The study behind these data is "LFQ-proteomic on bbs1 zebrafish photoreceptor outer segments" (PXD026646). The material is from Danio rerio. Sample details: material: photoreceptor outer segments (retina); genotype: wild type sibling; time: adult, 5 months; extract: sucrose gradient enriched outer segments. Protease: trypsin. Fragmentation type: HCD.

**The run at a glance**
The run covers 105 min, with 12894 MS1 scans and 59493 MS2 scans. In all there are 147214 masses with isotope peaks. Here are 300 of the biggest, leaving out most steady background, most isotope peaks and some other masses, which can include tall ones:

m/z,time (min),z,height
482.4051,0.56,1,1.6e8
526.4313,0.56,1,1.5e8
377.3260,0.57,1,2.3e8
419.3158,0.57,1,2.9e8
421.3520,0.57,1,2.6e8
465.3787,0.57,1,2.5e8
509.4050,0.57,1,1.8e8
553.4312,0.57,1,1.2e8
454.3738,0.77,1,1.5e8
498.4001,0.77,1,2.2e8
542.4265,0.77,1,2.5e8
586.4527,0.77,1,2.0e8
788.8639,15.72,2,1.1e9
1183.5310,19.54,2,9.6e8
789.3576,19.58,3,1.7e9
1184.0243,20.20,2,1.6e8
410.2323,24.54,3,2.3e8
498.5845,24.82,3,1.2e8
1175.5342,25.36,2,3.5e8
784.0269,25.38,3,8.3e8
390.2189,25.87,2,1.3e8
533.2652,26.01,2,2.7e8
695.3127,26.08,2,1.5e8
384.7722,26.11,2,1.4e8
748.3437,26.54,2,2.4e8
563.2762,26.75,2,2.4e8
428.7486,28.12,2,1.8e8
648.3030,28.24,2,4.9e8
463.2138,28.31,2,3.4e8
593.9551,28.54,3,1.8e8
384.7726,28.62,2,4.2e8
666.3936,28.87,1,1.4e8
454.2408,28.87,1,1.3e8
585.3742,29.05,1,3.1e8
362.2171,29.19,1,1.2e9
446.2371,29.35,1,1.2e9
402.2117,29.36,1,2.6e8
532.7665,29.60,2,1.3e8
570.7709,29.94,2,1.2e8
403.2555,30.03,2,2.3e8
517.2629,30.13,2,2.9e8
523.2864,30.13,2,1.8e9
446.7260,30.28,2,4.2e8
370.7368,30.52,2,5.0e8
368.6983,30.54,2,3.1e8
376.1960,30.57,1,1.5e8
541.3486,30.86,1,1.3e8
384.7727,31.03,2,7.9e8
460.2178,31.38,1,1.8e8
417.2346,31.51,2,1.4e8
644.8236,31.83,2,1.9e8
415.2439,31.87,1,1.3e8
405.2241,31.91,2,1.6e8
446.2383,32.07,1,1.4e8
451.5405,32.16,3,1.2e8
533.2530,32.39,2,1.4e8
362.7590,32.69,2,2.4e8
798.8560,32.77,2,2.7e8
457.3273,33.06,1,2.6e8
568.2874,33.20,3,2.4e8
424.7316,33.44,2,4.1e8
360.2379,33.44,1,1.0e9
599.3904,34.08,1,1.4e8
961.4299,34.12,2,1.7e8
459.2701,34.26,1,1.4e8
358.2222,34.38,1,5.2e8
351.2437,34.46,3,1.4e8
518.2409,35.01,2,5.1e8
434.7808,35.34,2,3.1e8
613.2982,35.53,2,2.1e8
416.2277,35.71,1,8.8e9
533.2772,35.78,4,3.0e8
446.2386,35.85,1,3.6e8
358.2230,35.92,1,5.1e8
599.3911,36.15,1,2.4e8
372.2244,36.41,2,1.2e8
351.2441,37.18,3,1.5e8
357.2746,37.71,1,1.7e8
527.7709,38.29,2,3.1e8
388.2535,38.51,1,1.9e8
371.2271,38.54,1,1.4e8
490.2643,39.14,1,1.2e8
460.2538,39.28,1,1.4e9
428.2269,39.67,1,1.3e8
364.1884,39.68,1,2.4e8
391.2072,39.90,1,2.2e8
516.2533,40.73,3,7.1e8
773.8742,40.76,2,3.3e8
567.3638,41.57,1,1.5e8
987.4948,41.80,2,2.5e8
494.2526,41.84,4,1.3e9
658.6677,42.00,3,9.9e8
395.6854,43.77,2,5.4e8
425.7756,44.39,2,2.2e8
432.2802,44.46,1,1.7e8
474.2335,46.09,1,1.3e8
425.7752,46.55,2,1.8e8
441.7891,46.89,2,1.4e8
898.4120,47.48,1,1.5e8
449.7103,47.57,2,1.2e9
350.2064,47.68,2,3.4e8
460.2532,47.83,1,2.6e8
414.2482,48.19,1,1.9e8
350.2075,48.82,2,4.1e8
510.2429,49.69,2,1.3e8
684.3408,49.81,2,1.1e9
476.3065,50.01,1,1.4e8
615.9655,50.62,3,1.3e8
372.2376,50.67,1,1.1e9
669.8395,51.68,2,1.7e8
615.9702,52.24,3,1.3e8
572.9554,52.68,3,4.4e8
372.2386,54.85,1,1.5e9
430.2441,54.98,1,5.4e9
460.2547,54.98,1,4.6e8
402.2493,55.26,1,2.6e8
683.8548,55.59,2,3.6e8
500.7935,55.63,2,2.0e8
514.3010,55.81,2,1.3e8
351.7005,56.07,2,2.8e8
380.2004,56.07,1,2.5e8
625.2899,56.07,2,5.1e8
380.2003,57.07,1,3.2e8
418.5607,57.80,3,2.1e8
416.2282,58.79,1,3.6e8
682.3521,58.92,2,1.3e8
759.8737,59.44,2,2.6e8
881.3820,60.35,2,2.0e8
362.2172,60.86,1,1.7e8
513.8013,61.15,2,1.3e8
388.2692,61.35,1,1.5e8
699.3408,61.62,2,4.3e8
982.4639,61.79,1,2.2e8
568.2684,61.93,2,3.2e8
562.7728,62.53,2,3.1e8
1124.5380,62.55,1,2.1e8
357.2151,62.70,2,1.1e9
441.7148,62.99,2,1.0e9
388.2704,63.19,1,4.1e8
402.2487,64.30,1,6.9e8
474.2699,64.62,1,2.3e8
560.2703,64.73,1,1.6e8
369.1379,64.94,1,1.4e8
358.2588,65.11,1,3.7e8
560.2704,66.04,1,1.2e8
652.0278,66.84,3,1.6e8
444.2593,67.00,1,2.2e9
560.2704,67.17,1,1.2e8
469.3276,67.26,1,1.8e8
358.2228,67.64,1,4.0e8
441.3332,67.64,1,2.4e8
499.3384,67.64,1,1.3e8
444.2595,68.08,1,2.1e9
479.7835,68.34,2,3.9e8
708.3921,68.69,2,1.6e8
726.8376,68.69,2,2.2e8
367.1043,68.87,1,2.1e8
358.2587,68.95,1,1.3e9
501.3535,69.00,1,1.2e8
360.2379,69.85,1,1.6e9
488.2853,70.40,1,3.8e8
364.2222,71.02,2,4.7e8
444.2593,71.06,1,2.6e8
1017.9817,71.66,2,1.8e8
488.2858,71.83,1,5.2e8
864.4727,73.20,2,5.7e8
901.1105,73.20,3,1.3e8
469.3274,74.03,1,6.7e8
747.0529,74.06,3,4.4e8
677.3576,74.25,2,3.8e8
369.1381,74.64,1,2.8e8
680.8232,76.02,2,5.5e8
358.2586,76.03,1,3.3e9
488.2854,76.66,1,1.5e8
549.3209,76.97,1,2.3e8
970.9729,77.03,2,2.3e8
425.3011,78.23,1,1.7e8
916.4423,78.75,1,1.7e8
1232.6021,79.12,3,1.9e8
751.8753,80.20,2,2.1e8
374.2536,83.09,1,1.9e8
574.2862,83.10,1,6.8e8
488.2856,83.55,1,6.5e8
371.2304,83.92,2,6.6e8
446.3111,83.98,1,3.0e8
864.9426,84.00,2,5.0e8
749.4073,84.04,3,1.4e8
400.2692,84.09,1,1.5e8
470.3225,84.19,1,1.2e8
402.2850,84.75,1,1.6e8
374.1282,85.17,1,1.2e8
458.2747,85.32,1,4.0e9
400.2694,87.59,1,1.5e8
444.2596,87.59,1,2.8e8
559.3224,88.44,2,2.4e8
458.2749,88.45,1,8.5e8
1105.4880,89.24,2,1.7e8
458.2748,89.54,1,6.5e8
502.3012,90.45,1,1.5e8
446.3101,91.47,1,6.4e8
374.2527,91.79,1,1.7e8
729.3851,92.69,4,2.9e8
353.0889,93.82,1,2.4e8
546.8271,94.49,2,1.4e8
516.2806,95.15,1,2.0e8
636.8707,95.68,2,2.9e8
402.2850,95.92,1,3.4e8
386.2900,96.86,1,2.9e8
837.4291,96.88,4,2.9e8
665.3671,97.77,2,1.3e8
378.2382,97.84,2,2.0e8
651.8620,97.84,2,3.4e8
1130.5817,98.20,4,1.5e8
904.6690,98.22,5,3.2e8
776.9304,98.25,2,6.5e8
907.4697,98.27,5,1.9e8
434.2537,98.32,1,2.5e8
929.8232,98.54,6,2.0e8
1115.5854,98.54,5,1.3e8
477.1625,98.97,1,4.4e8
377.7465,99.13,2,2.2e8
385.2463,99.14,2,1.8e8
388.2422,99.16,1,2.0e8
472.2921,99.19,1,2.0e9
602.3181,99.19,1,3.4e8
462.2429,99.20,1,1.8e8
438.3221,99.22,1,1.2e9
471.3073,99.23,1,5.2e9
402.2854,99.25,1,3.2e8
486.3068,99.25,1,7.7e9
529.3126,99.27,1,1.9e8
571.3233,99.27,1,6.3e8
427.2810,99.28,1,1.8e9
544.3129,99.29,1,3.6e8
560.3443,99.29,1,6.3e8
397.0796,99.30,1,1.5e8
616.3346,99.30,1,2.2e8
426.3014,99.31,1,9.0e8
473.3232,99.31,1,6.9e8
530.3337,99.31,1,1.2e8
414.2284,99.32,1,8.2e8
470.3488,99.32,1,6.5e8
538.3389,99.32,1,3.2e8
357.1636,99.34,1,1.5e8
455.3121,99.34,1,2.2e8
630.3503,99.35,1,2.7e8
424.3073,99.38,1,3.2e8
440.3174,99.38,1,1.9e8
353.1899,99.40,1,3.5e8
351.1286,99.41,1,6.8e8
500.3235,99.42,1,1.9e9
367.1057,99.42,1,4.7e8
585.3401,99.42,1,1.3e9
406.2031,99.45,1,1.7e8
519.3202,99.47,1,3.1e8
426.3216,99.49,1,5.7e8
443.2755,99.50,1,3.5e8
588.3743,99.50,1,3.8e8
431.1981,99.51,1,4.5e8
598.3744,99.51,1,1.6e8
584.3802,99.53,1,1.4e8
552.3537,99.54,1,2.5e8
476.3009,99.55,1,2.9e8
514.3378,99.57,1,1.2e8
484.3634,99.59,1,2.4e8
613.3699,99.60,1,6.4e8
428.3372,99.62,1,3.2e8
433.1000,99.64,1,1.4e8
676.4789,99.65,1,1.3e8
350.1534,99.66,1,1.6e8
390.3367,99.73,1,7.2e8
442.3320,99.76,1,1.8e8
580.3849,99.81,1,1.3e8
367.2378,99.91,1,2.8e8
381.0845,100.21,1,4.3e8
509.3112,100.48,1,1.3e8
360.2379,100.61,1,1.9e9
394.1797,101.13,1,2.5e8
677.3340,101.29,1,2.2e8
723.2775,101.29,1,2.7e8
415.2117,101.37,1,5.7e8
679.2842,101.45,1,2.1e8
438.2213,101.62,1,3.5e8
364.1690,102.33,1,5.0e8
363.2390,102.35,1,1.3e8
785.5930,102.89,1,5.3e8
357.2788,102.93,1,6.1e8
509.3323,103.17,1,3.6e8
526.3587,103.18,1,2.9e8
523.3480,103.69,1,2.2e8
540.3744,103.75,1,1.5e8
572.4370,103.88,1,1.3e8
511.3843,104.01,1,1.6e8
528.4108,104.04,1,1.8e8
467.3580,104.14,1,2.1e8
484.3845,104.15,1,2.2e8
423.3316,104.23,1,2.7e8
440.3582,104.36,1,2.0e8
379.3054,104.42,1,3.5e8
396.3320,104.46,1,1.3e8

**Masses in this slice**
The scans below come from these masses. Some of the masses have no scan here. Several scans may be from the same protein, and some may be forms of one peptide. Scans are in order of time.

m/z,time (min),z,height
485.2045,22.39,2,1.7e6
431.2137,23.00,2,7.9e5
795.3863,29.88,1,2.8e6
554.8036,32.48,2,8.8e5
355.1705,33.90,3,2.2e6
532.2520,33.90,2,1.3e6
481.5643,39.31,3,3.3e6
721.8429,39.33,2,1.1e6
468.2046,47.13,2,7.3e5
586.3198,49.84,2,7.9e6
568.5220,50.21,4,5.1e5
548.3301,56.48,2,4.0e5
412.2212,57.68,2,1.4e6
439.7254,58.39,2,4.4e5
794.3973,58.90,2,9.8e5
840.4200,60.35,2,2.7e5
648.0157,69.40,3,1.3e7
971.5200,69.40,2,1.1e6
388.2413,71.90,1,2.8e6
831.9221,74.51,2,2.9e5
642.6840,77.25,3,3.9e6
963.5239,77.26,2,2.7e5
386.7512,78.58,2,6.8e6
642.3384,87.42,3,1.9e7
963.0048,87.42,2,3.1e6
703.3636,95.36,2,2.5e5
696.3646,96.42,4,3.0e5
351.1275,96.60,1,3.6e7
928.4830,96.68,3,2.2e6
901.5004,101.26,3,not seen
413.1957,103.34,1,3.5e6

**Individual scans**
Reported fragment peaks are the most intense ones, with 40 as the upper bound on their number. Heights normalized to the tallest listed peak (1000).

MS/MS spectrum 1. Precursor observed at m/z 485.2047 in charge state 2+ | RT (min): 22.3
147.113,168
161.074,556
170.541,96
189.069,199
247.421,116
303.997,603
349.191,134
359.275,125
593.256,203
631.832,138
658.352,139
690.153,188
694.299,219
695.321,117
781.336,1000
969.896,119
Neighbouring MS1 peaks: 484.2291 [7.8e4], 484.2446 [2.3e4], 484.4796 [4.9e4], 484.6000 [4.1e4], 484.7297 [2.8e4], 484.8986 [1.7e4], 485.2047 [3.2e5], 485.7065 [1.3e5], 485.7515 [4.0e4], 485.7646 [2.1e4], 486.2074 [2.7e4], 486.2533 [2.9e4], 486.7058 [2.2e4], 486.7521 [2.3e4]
Identified fragments: y1 147.11, y3 349.19, y5 593.26, y6 694.30, y7 781.34, b2 189.07, a2 161.07
Proposed sequence: GMSTEDAMK, probability 0.99

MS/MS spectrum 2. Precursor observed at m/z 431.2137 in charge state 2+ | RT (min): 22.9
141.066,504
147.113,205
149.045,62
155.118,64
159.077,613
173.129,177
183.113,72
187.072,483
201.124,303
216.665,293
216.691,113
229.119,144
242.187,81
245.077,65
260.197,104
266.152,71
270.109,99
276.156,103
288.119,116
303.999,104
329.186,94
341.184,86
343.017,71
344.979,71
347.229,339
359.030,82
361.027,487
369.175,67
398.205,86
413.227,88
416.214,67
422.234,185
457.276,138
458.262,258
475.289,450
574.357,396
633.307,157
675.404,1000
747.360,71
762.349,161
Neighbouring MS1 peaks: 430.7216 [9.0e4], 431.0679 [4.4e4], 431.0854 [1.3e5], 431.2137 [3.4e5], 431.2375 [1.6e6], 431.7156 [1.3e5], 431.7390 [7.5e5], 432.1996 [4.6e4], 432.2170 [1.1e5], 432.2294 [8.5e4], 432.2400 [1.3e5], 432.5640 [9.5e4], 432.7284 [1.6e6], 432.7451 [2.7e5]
Identified fragments: y1 147.11, y2 260.20, y5 633.31, y6 762.35, b2 229.12, y2-H2O 242.19, a2 201.12
Proposed sequence: VEEDELK, probability 0.45; alternatively VEDELKE, probability 0.40
Probable second peptide in the scan: GETVQSLK, 2+, precursor 431.24. Ions: b2 187.07, b3 288.12, y3 347.23, y4 475.29, y5 574.36, y6 675.40

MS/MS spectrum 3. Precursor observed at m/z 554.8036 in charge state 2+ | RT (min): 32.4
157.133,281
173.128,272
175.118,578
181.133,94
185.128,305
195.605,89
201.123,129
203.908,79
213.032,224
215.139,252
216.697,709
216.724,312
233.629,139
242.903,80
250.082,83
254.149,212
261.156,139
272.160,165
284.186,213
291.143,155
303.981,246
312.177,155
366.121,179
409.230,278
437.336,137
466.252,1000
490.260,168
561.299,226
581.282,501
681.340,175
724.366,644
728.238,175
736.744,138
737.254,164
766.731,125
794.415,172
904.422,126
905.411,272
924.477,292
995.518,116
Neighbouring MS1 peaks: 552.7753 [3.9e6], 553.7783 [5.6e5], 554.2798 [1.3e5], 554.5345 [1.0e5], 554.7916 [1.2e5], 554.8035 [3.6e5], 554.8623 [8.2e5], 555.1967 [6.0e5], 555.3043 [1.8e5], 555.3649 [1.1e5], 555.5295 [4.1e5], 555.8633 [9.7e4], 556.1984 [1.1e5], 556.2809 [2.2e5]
Identified fragments: y2 261.16, y4 490.26, y5 561.30, y6 724.37, y8 924.48, y9 995.52, b2 185.13, b3 272.16, b3-H2O 254.15, a2 157.13
Proposed sequence: LASIYATQNK, probability 0.99

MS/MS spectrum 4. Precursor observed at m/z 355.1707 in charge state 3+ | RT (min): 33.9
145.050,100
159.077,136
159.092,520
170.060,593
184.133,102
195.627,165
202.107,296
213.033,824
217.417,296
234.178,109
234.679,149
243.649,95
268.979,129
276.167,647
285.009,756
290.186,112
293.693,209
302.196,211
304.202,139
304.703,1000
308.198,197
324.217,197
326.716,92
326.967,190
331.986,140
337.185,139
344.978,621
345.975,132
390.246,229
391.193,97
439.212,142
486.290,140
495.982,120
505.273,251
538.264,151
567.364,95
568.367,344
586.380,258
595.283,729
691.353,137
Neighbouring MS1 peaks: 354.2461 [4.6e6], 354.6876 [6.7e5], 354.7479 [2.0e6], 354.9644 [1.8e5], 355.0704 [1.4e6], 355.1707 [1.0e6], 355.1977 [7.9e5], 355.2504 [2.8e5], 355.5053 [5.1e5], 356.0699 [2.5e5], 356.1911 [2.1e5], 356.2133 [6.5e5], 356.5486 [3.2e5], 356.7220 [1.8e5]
Identified fragments: y3 390.25, y3^2 195.63, y4 505.27, y5 691.35, y7^2 439.21, W immonium 159.09
Proposed sequence: WDAWDSRK, probability 0.90

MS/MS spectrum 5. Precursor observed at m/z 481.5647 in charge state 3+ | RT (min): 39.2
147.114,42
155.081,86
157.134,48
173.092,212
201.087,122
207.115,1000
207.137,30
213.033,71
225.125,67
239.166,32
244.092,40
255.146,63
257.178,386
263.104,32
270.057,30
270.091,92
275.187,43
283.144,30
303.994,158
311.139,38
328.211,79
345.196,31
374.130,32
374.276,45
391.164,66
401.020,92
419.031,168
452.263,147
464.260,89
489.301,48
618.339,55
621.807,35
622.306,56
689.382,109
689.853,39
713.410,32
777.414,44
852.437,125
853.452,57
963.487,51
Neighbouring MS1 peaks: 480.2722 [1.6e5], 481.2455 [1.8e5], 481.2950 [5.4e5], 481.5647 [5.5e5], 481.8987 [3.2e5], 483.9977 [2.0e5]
Identified fragments: y1 147.11, y3 374.28, y4 489.30, y5 618.34, y6 689.38, y6^2 345.20, y7 852.44, y10^2 621.81, b2 201.09, y8-NH3 963.49, a2 173.09, internal FDQ 391.16
Proposed sequence: AEFDQYAEDVKK, probability 0.99

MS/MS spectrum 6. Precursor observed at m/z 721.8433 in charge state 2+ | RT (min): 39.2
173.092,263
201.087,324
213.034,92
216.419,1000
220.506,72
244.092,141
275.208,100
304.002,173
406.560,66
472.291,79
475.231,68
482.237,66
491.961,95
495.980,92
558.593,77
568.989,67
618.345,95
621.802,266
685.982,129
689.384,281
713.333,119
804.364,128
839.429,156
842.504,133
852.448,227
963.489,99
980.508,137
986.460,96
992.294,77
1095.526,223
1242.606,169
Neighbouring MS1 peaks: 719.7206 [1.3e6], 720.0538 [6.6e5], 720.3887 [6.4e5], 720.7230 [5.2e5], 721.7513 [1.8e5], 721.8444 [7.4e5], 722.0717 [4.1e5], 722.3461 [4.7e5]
Same neutral mass as scan 5, in a different charge state and at about the same time. Recurring here: that scan's b2, y5, y6, y7 and y10^2.
Identified fragments: y2 275.21, y5 618.35, y6 689.38, y7 852.45, y8 980.51, y9 1095.53, y10 1242.61, y10^2 621.80, b2 201.09, y8-NH3 963.49, y8-NH3^2 482.24, a2 173.09, p-NH3^2 713.33, internal DQ 244.09
Proposed sequence: AEFDQYAEDVKK, probability 0.99

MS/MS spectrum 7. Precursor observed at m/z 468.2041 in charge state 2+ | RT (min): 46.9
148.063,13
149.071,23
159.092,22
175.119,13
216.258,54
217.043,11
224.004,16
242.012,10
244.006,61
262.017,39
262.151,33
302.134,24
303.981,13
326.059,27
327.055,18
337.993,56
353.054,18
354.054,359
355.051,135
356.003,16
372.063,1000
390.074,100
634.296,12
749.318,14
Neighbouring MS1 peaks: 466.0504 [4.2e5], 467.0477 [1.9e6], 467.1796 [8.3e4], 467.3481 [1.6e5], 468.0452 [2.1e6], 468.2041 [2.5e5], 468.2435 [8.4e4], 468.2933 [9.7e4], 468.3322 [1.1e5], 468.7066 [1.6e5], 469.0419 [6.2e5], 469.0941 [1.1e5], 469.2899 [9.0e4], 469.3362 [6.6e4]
Identified fragments: y1 175.12, y2 262.15, y5 634.30, y6 749.32, W immonium 159.09
Proposed sequence: WDAWDSR, probability 0.90

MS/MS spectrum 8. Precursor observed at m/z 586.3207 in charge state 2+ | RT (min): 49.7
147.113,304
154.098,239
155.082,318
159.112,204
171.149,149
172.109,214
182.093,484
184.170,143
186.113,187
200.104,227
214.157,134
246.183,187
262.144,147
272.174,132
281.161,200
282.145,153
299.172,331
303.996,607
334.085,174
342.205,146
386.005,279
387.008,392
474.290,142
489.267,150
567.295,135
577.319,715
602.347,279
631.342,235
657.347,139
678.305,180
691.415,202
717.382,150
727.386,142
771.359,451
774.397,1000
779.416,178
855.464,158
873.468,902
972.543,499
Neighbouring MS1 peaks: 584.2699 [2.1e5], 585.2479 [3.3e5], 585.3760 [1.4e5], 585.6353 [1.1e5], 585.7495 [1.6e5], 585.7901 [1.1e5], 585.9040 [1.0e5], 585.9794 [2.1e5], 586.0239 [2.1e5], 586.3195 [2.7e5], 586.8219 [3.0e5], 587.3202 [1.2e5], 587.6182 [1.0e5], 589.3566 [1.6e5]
Identified fragments: y1 147.11, y2 262.14, y4 489.27, y5 602.35, y6 717.38, y7 774.40, y8 873.47, y9 972.54, b2 200.10, b3 299.17, y8-H2O 855.46, b2-H2O 182.09, b3-H2O 281.16, b3-NH3 282.15, b8-H2O 779.42, a2 172.11, p-H2O^2 577.32
Proposed sequence: QAVVGDINIDK, probability 0.99

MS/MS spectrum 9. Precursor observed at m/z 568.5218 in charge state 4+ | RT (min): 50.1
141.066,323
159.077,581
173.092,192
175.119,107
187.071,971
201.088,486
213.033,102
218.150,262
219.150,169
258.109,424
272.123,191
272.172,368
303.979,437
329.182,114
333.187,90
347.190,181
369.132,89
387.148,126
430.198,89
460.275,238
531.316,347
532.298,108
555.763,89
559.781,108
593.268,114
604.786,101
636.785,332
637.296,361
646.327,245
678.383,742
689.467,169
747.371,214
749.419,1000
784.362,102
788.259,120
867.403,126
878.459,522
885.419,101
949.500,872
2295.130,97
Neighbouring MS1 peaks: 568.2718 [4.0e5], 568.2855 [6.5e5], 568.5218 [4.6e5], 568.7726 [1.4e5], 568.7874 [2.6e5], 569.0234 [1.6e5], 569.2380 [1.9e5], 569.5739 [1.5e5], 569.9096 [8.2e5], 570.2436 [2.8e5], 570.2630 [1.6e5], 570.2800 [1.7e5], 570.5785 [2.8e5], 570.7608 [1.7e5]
Identified fragments: y1 175.12, y2 272.17, y10^2 593.27, y11^2 636.79, b6 637.30, b7 784.36, b8 885.42, y9-H2O^2 555.76, y11-CH4SO^2 604.79, b8-H2O 867.40
Proposed sequence: NLHQSGFTLSGTQM[Oxidation]DDHIPR as its M+1 isotope, probability 0.90

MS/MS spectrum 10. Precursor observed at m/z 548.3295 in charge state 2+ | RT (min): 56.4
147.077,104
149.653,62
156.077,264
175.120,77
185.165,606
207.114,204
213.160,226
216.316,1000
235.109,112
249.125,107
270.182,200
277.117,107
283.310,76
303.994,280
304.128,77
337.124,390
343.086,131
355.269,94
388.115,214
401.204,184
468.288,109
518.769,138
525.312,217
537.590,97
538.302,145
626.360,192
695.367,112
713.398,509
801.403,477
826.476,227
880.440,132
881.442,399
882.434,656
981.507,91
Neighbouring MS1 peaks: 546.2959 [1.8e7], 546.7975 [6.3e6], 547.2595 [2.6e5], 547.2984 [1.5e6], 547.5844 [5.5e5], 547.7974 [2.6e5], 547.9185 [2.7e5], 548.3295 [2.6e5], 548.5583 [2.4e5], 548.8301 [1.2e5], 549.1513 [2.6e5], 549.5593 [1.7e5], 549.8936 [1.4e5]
Identified fragments: y1 175.12, y4 468.29, y5 525.31, y6 626.36, y7 713.40, y8 826.48, b3 270.18
Proposed sequence: VGLISTGPPVR, probability 0.99

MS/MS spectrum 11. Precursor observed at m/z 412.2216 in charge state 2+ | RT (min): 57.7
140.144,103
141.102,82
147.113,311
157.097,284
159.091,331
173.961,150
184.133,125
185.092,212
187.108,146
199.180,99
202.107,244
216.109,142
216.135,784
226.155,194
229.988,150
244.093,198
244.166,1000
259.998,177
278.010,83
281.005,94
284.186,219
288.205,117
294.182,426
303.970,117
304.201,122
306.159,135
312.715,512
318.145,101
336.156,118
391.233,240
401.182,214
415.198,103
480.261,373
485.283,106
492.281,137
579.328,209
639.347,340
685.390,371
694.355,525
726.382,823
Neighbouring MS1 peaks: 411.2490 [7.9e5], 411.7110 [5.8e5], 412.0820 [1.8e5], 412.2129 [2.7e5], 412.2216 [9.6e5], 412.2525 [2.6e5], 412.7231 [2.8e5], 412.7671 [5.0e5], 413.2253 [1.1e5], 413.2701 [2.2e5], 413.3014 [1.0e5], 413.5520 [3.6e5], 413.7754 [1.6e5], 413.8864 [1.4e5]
Identified fragments: y1 147.11, y2 244.17, y3 391.23, y4 492.28, y5 639.35, y6 726.38, b2 185.09, y2-H2O 226.16, b4-H2O 415.20, a2 157.10, internal SFT-H2O 318.15, internal SFT 336.16
Proposed sequence: PSFTFPK, probability 0.99

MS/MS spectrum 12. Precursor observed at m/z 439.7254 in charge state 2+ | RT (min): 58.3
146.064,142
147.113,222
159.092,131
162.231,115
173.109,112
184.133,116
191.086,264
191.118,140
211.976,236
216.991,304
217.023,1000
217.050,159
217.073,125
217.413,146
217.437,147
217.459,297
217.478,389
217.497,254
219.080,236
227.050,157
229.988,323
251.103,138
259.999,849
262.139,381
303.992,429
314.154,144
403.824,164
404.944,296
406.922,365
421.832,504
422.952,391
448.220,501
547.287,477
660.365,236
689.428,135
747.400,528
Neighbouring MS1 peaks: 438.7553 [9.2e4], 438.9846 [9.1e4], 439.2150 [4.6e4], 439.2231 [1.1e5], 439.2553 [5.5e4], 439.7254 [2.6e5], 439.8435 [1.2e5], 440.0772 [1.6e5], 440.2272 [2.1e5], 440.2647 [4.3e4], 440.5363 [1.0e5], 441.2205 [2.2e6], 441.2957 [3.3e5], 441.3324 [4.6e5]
Identified fragments: y1 147.11, y2 262.14, y3 448.22, y4 547.29, y5 660.37, y6 747.40, b2 219.08, b3-H2O 314.15, a2 191.09, W immonium 159.09
Proposed sequence: MSIVWDK, probability 0.98

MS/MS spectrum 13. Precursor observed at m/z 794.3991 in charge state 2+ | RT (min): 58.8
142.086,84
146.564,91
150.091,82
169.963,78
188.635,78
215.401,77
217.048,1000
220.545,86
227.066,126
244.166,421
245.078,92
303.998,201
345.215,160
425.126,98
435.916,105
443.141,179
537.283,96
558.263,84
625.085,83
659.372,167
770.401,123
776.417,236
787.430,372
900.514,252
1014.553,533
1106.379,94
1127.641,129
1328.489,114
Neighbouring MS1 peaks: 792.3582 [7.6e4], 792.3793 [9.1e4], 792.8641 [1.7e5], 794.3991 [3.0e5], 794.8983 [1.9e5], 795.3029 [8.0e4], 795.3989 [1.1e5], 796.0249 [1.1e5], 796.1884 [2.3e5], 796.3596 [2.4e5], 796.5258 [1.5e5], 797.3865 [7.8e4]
Identified fragments: y2 244.17, y3 345.22, y6 659.37, y7 787.43, y8 900.51, y9 1014.55, y10 1127.64, b2 245.08, y7-NH3 770.40, b2-H2O 227.07, b4-H2O 443.14
Proposed sequence: EDESLNIQNSLTPK, probability 0.99

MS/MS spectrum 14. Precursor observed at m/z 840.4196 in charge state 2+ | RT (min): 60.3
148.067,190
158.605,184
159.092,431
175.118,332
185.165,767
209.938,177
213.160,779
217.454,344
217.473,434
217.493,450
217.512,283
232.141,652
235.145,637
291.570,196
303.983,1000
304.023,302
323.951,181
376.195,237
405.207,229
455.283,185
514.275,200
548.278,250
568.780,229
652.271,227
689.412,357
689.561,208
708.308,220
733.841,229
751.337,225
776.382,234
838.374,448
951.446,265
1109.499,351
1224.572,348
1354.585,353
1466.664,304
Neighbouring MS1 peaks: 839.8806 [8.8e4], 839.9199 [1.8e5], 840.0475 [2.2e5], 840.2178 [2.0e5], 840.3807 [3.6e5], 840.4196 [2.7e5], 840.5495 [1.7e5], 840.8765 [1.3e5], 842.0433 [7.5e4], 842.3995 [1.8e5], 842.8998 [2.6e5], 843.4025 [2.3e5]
Identified fragments: y1 175.12, y2 232.14, y4 376.20, y6 652.27, y7 751.34, y8 838.37, y9 951.45, y12 1224.57, y14 1466.66, y14^2 733.84, b2 213.16, b4 455.28, a2 185.17
Proposed sequence: IVLEDGTLSVM[Oxidation]EGSGR as its M+1 isotope, probability 0.99

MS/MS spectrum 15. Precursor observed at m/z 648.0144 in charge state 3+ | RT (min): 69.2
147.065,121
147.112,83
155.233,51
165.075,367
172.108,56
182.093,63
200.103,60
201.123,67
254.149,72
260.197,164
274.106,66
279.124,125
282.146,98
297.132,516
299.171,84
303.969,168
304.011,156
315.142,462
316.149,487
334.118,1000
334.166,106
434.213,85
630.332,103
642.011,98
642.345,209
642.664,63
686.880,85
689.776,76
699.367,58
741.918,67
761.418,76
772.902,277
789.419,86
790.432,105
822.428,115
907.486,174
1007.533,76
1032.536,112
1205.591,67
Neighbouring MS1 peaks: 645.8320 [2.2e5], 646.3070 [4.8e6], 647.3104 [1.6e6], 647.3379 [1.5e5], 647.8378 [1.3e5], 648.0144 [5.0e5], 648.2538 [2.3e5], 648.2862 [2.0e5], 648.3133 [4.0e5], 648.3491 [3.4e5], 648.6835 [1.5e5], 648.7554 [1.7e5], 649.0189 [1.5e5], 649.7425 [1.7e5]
Relative to scan 8, this peptide measures about 770.39 Da heavier. Shared peaks include scan 8's b2, b3 and y1. Moved by the same mass: scan 8's y2 to 1032.54 (y9 here).
Identified fragments: y1 147.11, y2 260.20, y7 789.42, y9 1032.54, y11^2 630.33, y12^2 686.88, y14^2 772.90, y15^2 822.43, y17^2 907.49, b2 200.10, b3 299.17, y15-CH4SO^2 790.43, b2-H2O 182.09, b3-NH3 282.15, b10-H2O 1007.53, a2 172.11, p-H2O^3 642.01, p-NH3^3 642.35
Proposed sequence: QAVVGDINIDKPGM[Oxidation]IDLK, probability 0.99

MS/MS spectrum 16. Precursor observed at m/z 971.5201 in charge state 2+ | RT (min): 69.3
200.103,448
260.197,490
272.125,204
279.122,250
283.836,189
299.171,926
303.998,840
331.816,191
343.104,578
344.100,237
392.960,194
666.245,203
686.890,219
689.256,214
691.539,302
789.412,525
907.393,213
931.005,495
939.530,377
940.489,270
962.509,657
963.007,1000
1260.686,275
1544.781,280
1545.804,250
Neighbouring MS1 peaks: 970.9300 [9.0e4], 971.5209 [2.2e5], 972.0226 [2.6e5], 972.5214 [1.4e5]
Same neutral mass as scan 15, at another charge and at about the same time. Shared peaks include scan 15's b2, b3, y2, y7 and y12^2.
Identified fragments: y2 260.20, y7 789.41, y12^2 686.89, y14 1544.78, b2 200.10, b3 299.17, p-H2O^2 962.51, p-NH3^2 963.01, internal VGD 272.13
Proposed sequence: QAVVGDINIDKPGM[Oxidation]IDLK, probability 0.90

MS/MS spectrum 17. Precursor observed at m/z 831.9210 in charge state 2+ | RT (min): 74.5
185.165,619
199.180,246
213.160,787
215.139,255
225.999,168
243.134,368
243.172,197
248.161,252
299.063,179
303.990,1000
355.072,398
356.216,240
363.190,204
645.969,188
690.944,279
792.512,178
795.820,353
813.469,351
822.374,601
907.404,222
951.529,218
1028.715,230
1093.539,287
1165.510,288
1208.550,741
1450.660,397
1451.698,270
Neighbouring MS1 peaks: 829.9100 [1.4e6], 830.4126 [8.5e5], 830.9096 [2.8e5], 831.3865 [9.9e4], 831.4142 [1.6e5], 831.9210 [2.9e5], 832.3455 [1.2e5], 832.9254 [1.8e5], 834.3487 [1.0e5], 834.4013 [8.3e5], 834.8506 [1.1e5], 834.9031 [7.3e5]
Identified fragments: y8 822.37, y11 1093.54, y12 1208.55, y14 1450.66, b2 213.16, a2 185.17
Proposed sequence: IVLEDGTLSVMEGSGR, probability 0.90

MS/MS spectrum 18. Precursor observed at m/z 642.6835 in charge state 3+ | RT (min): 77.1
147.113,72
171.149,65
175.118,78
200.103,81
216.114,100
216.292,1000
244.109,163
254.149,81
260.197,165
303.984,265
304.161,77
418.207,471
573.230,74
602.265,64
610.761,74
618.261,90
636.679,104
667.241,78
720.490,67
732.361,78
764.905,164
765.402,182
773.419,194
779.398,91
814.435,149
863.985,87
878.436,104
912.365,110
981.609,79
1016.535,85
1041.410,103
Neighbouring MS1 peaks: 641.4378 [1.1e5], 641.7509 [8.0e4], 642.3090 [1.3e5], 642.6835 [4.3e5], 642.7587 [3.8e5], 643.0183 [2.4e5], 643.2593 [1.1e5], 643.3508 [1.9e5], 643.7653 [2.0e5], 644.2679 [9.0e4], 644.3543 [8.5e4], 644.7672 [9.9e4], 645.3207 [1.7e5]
Against scan 15, this peptide measures about 15.99 Da lighter. Shared peaks include that scan's b2, y1 and y2. Moved by the same mass, divided by the ion's charge: scan 15's y7 to 773.42, y9 to 1016.54, y14^2 to 764.91, y15^2 to 814.44.
Identified fragments: y1 147.11, y2 260.20, y7 773.42, y9 1016.54, y14^2 764.91, y15^2 814.44, y16^2 863.99, b2 200.10, b8-H2O 779.40, p-H2O^3 636.68, y14^2+i 765.40
Proposed sequence: QAVVGDINIDKPGMIDLK, probability 0.90

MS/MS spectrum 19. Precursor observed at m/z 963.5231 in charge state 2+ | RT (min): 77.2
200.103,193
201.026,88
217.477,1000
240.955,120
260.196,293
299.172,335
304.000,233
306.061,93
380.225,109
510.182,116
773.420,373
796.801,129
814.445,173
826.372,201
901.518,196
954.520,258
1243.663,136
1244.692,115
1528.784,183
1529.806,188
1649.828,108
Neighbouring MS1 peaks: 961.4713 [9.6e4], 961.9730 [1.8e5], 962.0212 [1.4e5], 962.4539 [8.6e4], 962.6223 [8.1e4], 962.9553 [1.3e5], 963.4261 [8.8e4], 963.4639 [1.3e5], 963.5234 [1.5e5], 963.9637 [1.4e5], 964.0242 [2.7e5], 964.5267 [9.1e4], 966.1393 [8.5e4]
The same neutral mass as scan 18, in a different charge state and at about the same time. The peaks in common include that scan's b2, y2, y7 and y15^2.
Identified fragments: y2 260.20, y7 773.42, y8 901.52, y11 1243.66, y14 1528.78, y15^2 814.45, b2 200.10, b3 299.17, b4-H2O 380.23, b16-NH3 1649.83, p-H2O^2 954.52
Proposed sequence: QAVVGDINIDKPGMIDLK, probability 0.90

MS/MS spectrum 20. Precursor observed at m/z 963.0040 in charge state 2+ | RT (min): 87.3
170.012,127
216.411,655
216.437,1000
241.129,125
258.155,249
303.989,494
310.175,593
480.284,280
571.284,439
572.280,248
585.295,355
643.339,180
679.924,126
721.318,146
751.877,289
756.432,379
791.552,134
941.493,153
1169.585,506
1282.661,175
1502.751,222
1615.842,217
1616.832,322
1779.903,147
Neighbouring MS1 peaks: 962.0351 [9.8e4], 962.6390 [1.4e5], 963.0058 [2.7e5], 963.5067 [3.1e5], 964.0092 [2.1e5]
Identified fragments: y2 310.18, y4 480.28, y5 643.34, y6 756.43, b2 258.16, b5 571.28, b10 1169.59, b10^2 585.30, b11 1282.66, b13 1502.75, b13^2 751.88, b14 1615.84, b2-NH3 241.13, b14+i 1616.83
Proposed sequence: TRPTDQELLDLYGLYK, probability 0.90

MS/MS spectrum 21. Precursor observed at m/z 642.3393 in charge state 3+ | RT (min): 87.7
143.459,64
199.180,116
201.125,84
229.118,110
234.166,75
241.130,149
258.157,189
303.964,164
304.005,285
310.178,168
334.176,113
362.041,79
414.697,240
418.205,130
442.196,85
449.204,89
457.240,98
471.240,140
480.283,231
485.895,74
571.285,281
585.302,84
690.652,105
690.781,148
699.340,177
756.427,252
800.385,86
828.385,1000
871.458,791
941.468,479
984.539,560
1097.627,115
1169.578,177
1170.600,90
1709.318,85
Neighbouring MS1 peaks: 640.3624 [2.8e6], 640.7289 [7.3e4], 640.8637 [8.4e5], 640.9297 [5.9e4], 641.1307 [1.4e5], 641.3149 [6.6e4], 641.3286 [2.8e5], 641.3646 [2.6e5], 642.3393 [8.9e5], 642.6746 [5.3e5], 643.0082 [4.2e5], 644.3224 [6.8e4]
The same neutral mass as scan 20, in a different charge state and at about the same time. The peaks in common include scan 20's b2, b5, b10, b10^2, y2, y4 and y6.
Identified fragments: y2 310.18, y4 480.28, y6 756.43, y7 871.46, y8 984.54, y9 1097.63, b2 258.16, b5 571.29, b6 699.34, b7 828.39, b7^2 414.70, b8 941.47, b8^2 471.24, b10 1169.58, b10^2 585.30, b2-NH3 241.13, internal LD-CO 201.13, internal LD 229.12, internal LYG 334.18, internal PTDQ 442.20, internal DLYG 449.20
Proposed sequence: TRPTDQELLDLYGLYK, probability 0.99

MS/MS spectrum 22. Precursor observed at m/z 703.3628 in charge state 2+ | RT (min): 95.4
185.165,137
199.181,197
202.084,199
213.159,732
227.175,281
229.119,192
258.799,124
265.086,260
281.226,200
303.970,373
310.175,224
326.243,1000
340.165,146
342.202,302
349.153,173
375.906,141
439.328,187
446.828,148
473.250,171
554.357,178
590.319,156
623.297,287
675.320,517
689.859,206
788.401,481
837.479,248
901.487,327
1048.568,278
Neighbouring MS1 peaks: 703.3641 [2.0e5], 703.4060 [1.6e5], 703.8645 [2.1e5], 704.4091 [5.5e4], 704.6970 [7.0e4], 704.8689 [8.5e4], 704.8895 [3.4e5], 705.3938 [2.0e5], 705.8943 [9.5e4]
Identified fragments: y2 310.18, y5 675.32, y6 788.40, y7 901.49, y8 1048.57, b4-H2O 340.17, internal NSF 349.15
Proposed sequence: GVNSFLIFM[Oxidation]AYK, probability 0.90

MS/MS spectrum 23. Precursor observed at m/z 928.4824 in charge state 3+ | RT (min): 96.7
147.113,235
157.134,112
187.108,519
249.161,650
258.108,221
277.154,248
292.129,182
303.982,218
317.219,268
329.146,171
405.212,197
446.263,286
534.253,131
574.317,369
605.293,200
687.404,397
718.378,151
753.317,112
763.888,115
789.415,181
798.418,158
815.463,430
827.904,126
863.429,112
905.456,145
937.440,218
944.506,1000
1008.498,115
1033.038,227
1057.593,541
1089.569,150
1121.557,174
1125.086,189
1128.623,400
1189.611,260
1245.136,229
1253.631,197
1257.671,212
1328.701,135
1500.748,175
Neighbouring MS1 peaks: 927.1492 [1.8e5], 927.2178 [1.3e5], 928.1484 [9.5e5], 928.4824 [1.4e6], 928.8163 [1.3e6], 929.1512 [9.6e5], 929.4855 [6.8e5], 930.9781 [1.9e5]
Identified fragments: y1 147.11, y3 317.22, y4 446.26, y5 574.32, y6 687.40, y7 815.46, y8 944.51, y9 1057.59, y10 1128.62, y11 1257.67, y12 1328.70, y14 1500.75, y17^2 905.46, y20^2 1033.04, y21^2 1089.57, y22^2 1125.09, y23^2 1189.61, y24^2 1253.63, b2 277.15, b3 405.21, b4 534.25, b5 605.29, b6 718.38, b7 789.42, b16^2 827.90, b17^2 863.43, y24-NH3^2 1245.14, a2 249.16, internal QE 258.11, internal YQ 292.13, internal QEA 329.15
Proposed sequence: LYQEALALAHTAGDAEAIEQLQEGLK as its M+1 isotope, probability 0.99

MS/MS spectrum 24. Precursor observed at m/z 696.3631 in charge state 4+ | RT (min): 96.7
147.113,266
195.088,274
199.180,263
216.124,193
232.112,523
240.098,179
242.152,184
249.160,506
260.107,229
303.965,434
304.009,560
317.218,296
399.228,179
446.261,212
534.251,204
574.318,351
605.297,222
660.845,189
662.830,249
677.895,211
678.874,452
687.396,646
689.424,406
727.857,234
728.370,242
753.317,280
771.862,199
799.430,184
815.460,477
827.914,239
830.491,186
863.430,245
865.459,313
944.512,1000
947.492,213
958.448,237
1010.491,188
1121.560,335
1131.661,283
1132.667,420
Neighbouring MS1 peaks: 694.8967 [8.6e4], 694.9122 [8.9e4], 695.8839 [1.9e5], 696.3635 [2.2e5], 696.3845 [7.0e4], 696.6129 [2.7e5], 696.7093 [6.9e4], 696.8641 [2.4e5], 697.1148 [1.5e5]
Identified fragments: y1 147.11, y3 317.22, y4 446.26, y5 574.32, y6 687.40, y7 815.46, y8 944.51, b4 534.25, b5 605.30, b14^2 727.86, b16^2 827.91, b17^2 863.43, y7-H2O^2 399.23, a2 249.16
Proposed sequence: LYQEALALAHTAGDAEAIEQLQEGLK, probability 0.90

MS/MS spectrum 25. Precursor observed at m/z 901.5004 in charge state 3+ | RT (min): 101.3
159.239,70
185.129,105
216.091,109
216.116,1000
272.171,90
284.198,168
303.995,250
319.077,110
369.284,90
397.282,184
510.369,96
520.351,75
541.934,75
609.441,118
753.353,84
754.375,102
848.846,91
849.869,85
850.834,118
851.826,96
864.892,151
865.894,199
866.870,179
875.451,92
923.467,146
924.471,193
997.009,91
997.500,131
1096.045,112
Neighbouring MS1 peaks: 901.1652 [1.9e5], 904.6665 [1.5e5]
Identified fragments: y7 924.47, b2 185.13, b3 284.20, b4 397.28, y19-NH3^2 1096.05, a4 369.28
Proposed sequence: LAVLPSLHTITLHGNPIVSERDYR as its M+1 isotope, probability 0.60; alternatively anything else, probability 0.40

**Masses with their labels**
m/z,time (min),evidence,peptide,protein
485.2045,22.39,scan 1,GMSTEDAMK,acbd7
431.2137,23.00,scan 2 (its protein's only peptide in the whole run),VEEDELK (only a guess),"nobox, if the peptide is right (rests on one peptide)"
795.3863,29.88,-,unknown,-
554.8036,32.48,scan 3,LASIYATQNK,ttc19
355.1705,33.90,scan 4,WDAWDSRK,acbd7
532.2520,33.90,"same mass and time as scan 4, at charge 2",WDAWDSRK,acbd7
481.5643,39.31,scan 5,AEFDQYAEDVKK,acbd7
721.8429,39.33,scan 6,AEFDQYAEDVKK,acbd7
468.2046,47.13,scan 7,WDAWDSR,acbd7
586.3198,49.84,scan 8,QAVVGDINIDK,acbd7
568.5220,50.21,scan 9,NLHQSGFTLSGTQM[Oxidation]DDHIPR as its M+1 isotope,dpysl4
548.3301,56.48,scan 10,VGLISTGPPVR,amt
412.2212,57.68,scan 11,PSFTFPK,cspg5a
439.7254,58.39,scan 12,MSIVWDK,dpysl4
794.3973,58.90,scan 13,EDESLNIQNSLTPK,cspg5a
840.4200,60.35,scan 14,IVLEDGTLSVM[Oxidation]EGSGR as its M+1 isotope,dpysl4
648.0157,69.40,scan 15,QAVVGDINIDKPGM[Oxidation]IDLK,acbd7
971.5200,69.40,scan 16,QAVVGDINIDKPGM[Oxidation]IDLK,acbd7
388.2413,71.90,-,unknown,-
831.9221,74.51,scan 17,IVLEDGTLSVMEGSGR,dpysl4
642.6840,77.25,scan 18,QAVVGDINIDKPGMIDLK,acbd7
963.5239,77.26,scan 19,QAVVGDINIDKPGMIDLK,acbd7
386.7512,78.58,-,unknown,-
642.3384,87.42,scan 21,TRPTDQELLDLYGLYK,acbd7
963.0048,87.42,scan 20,TRPTDQELLDLYGLYK,acbd7
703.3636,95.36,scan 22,GVNSFLIFM[Oxidation]AYK,dpysl4
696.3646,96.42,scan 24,LYQEALALAHTAGDAEAIEQLQEGLK,ttc19
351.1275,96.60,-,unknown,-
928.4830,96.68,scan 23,LYQEALALAHTAGDAEAIEQLQEGLK as its M+1 isotope,ttc19
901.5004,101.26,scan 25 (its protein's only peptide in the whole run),LAVLPSLHTITLHGNPIVSERDYR as its M+1 isotope (uncertain),"lrrc51, if the peptide is right (rests on one peptide)"
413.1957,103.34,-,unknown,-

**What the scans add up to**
- Scans 1, 4, 5, 6, 7, 8, 15, 16, 18, 19, 20 and 21: 7 peptides of Acbd7 protein (acbd7, Q4V8S5). These scans cover residues 5-16, 19-52 and 57-73 of its 88 residues.
- Scans 3, 23 and 24: 2 peptides of Tetratricopeptide repeat protein 19, mitochondrial (ttc19, A4QP73). These scans cover residues 203-212 and 358-383 of its 403 residues.
- Scans 9, 12, 14, 17 and 22: 4 peptides of Dihydropyrimidinase-related protein 4 isoform X1 (dpysl4, A0A8M9Q8F2). These scans cover residues 261-272, 463-469, 553-568 and 636-655 of its 675 residues.
- Scans 11 and 13: 2 peptides of Chondroitin sulfate proteoglycan 5 isoform X1 (cspg5a, A0A8M3B1Y9). These scans cover residues 275-281 and 497-510 of its 533 residues.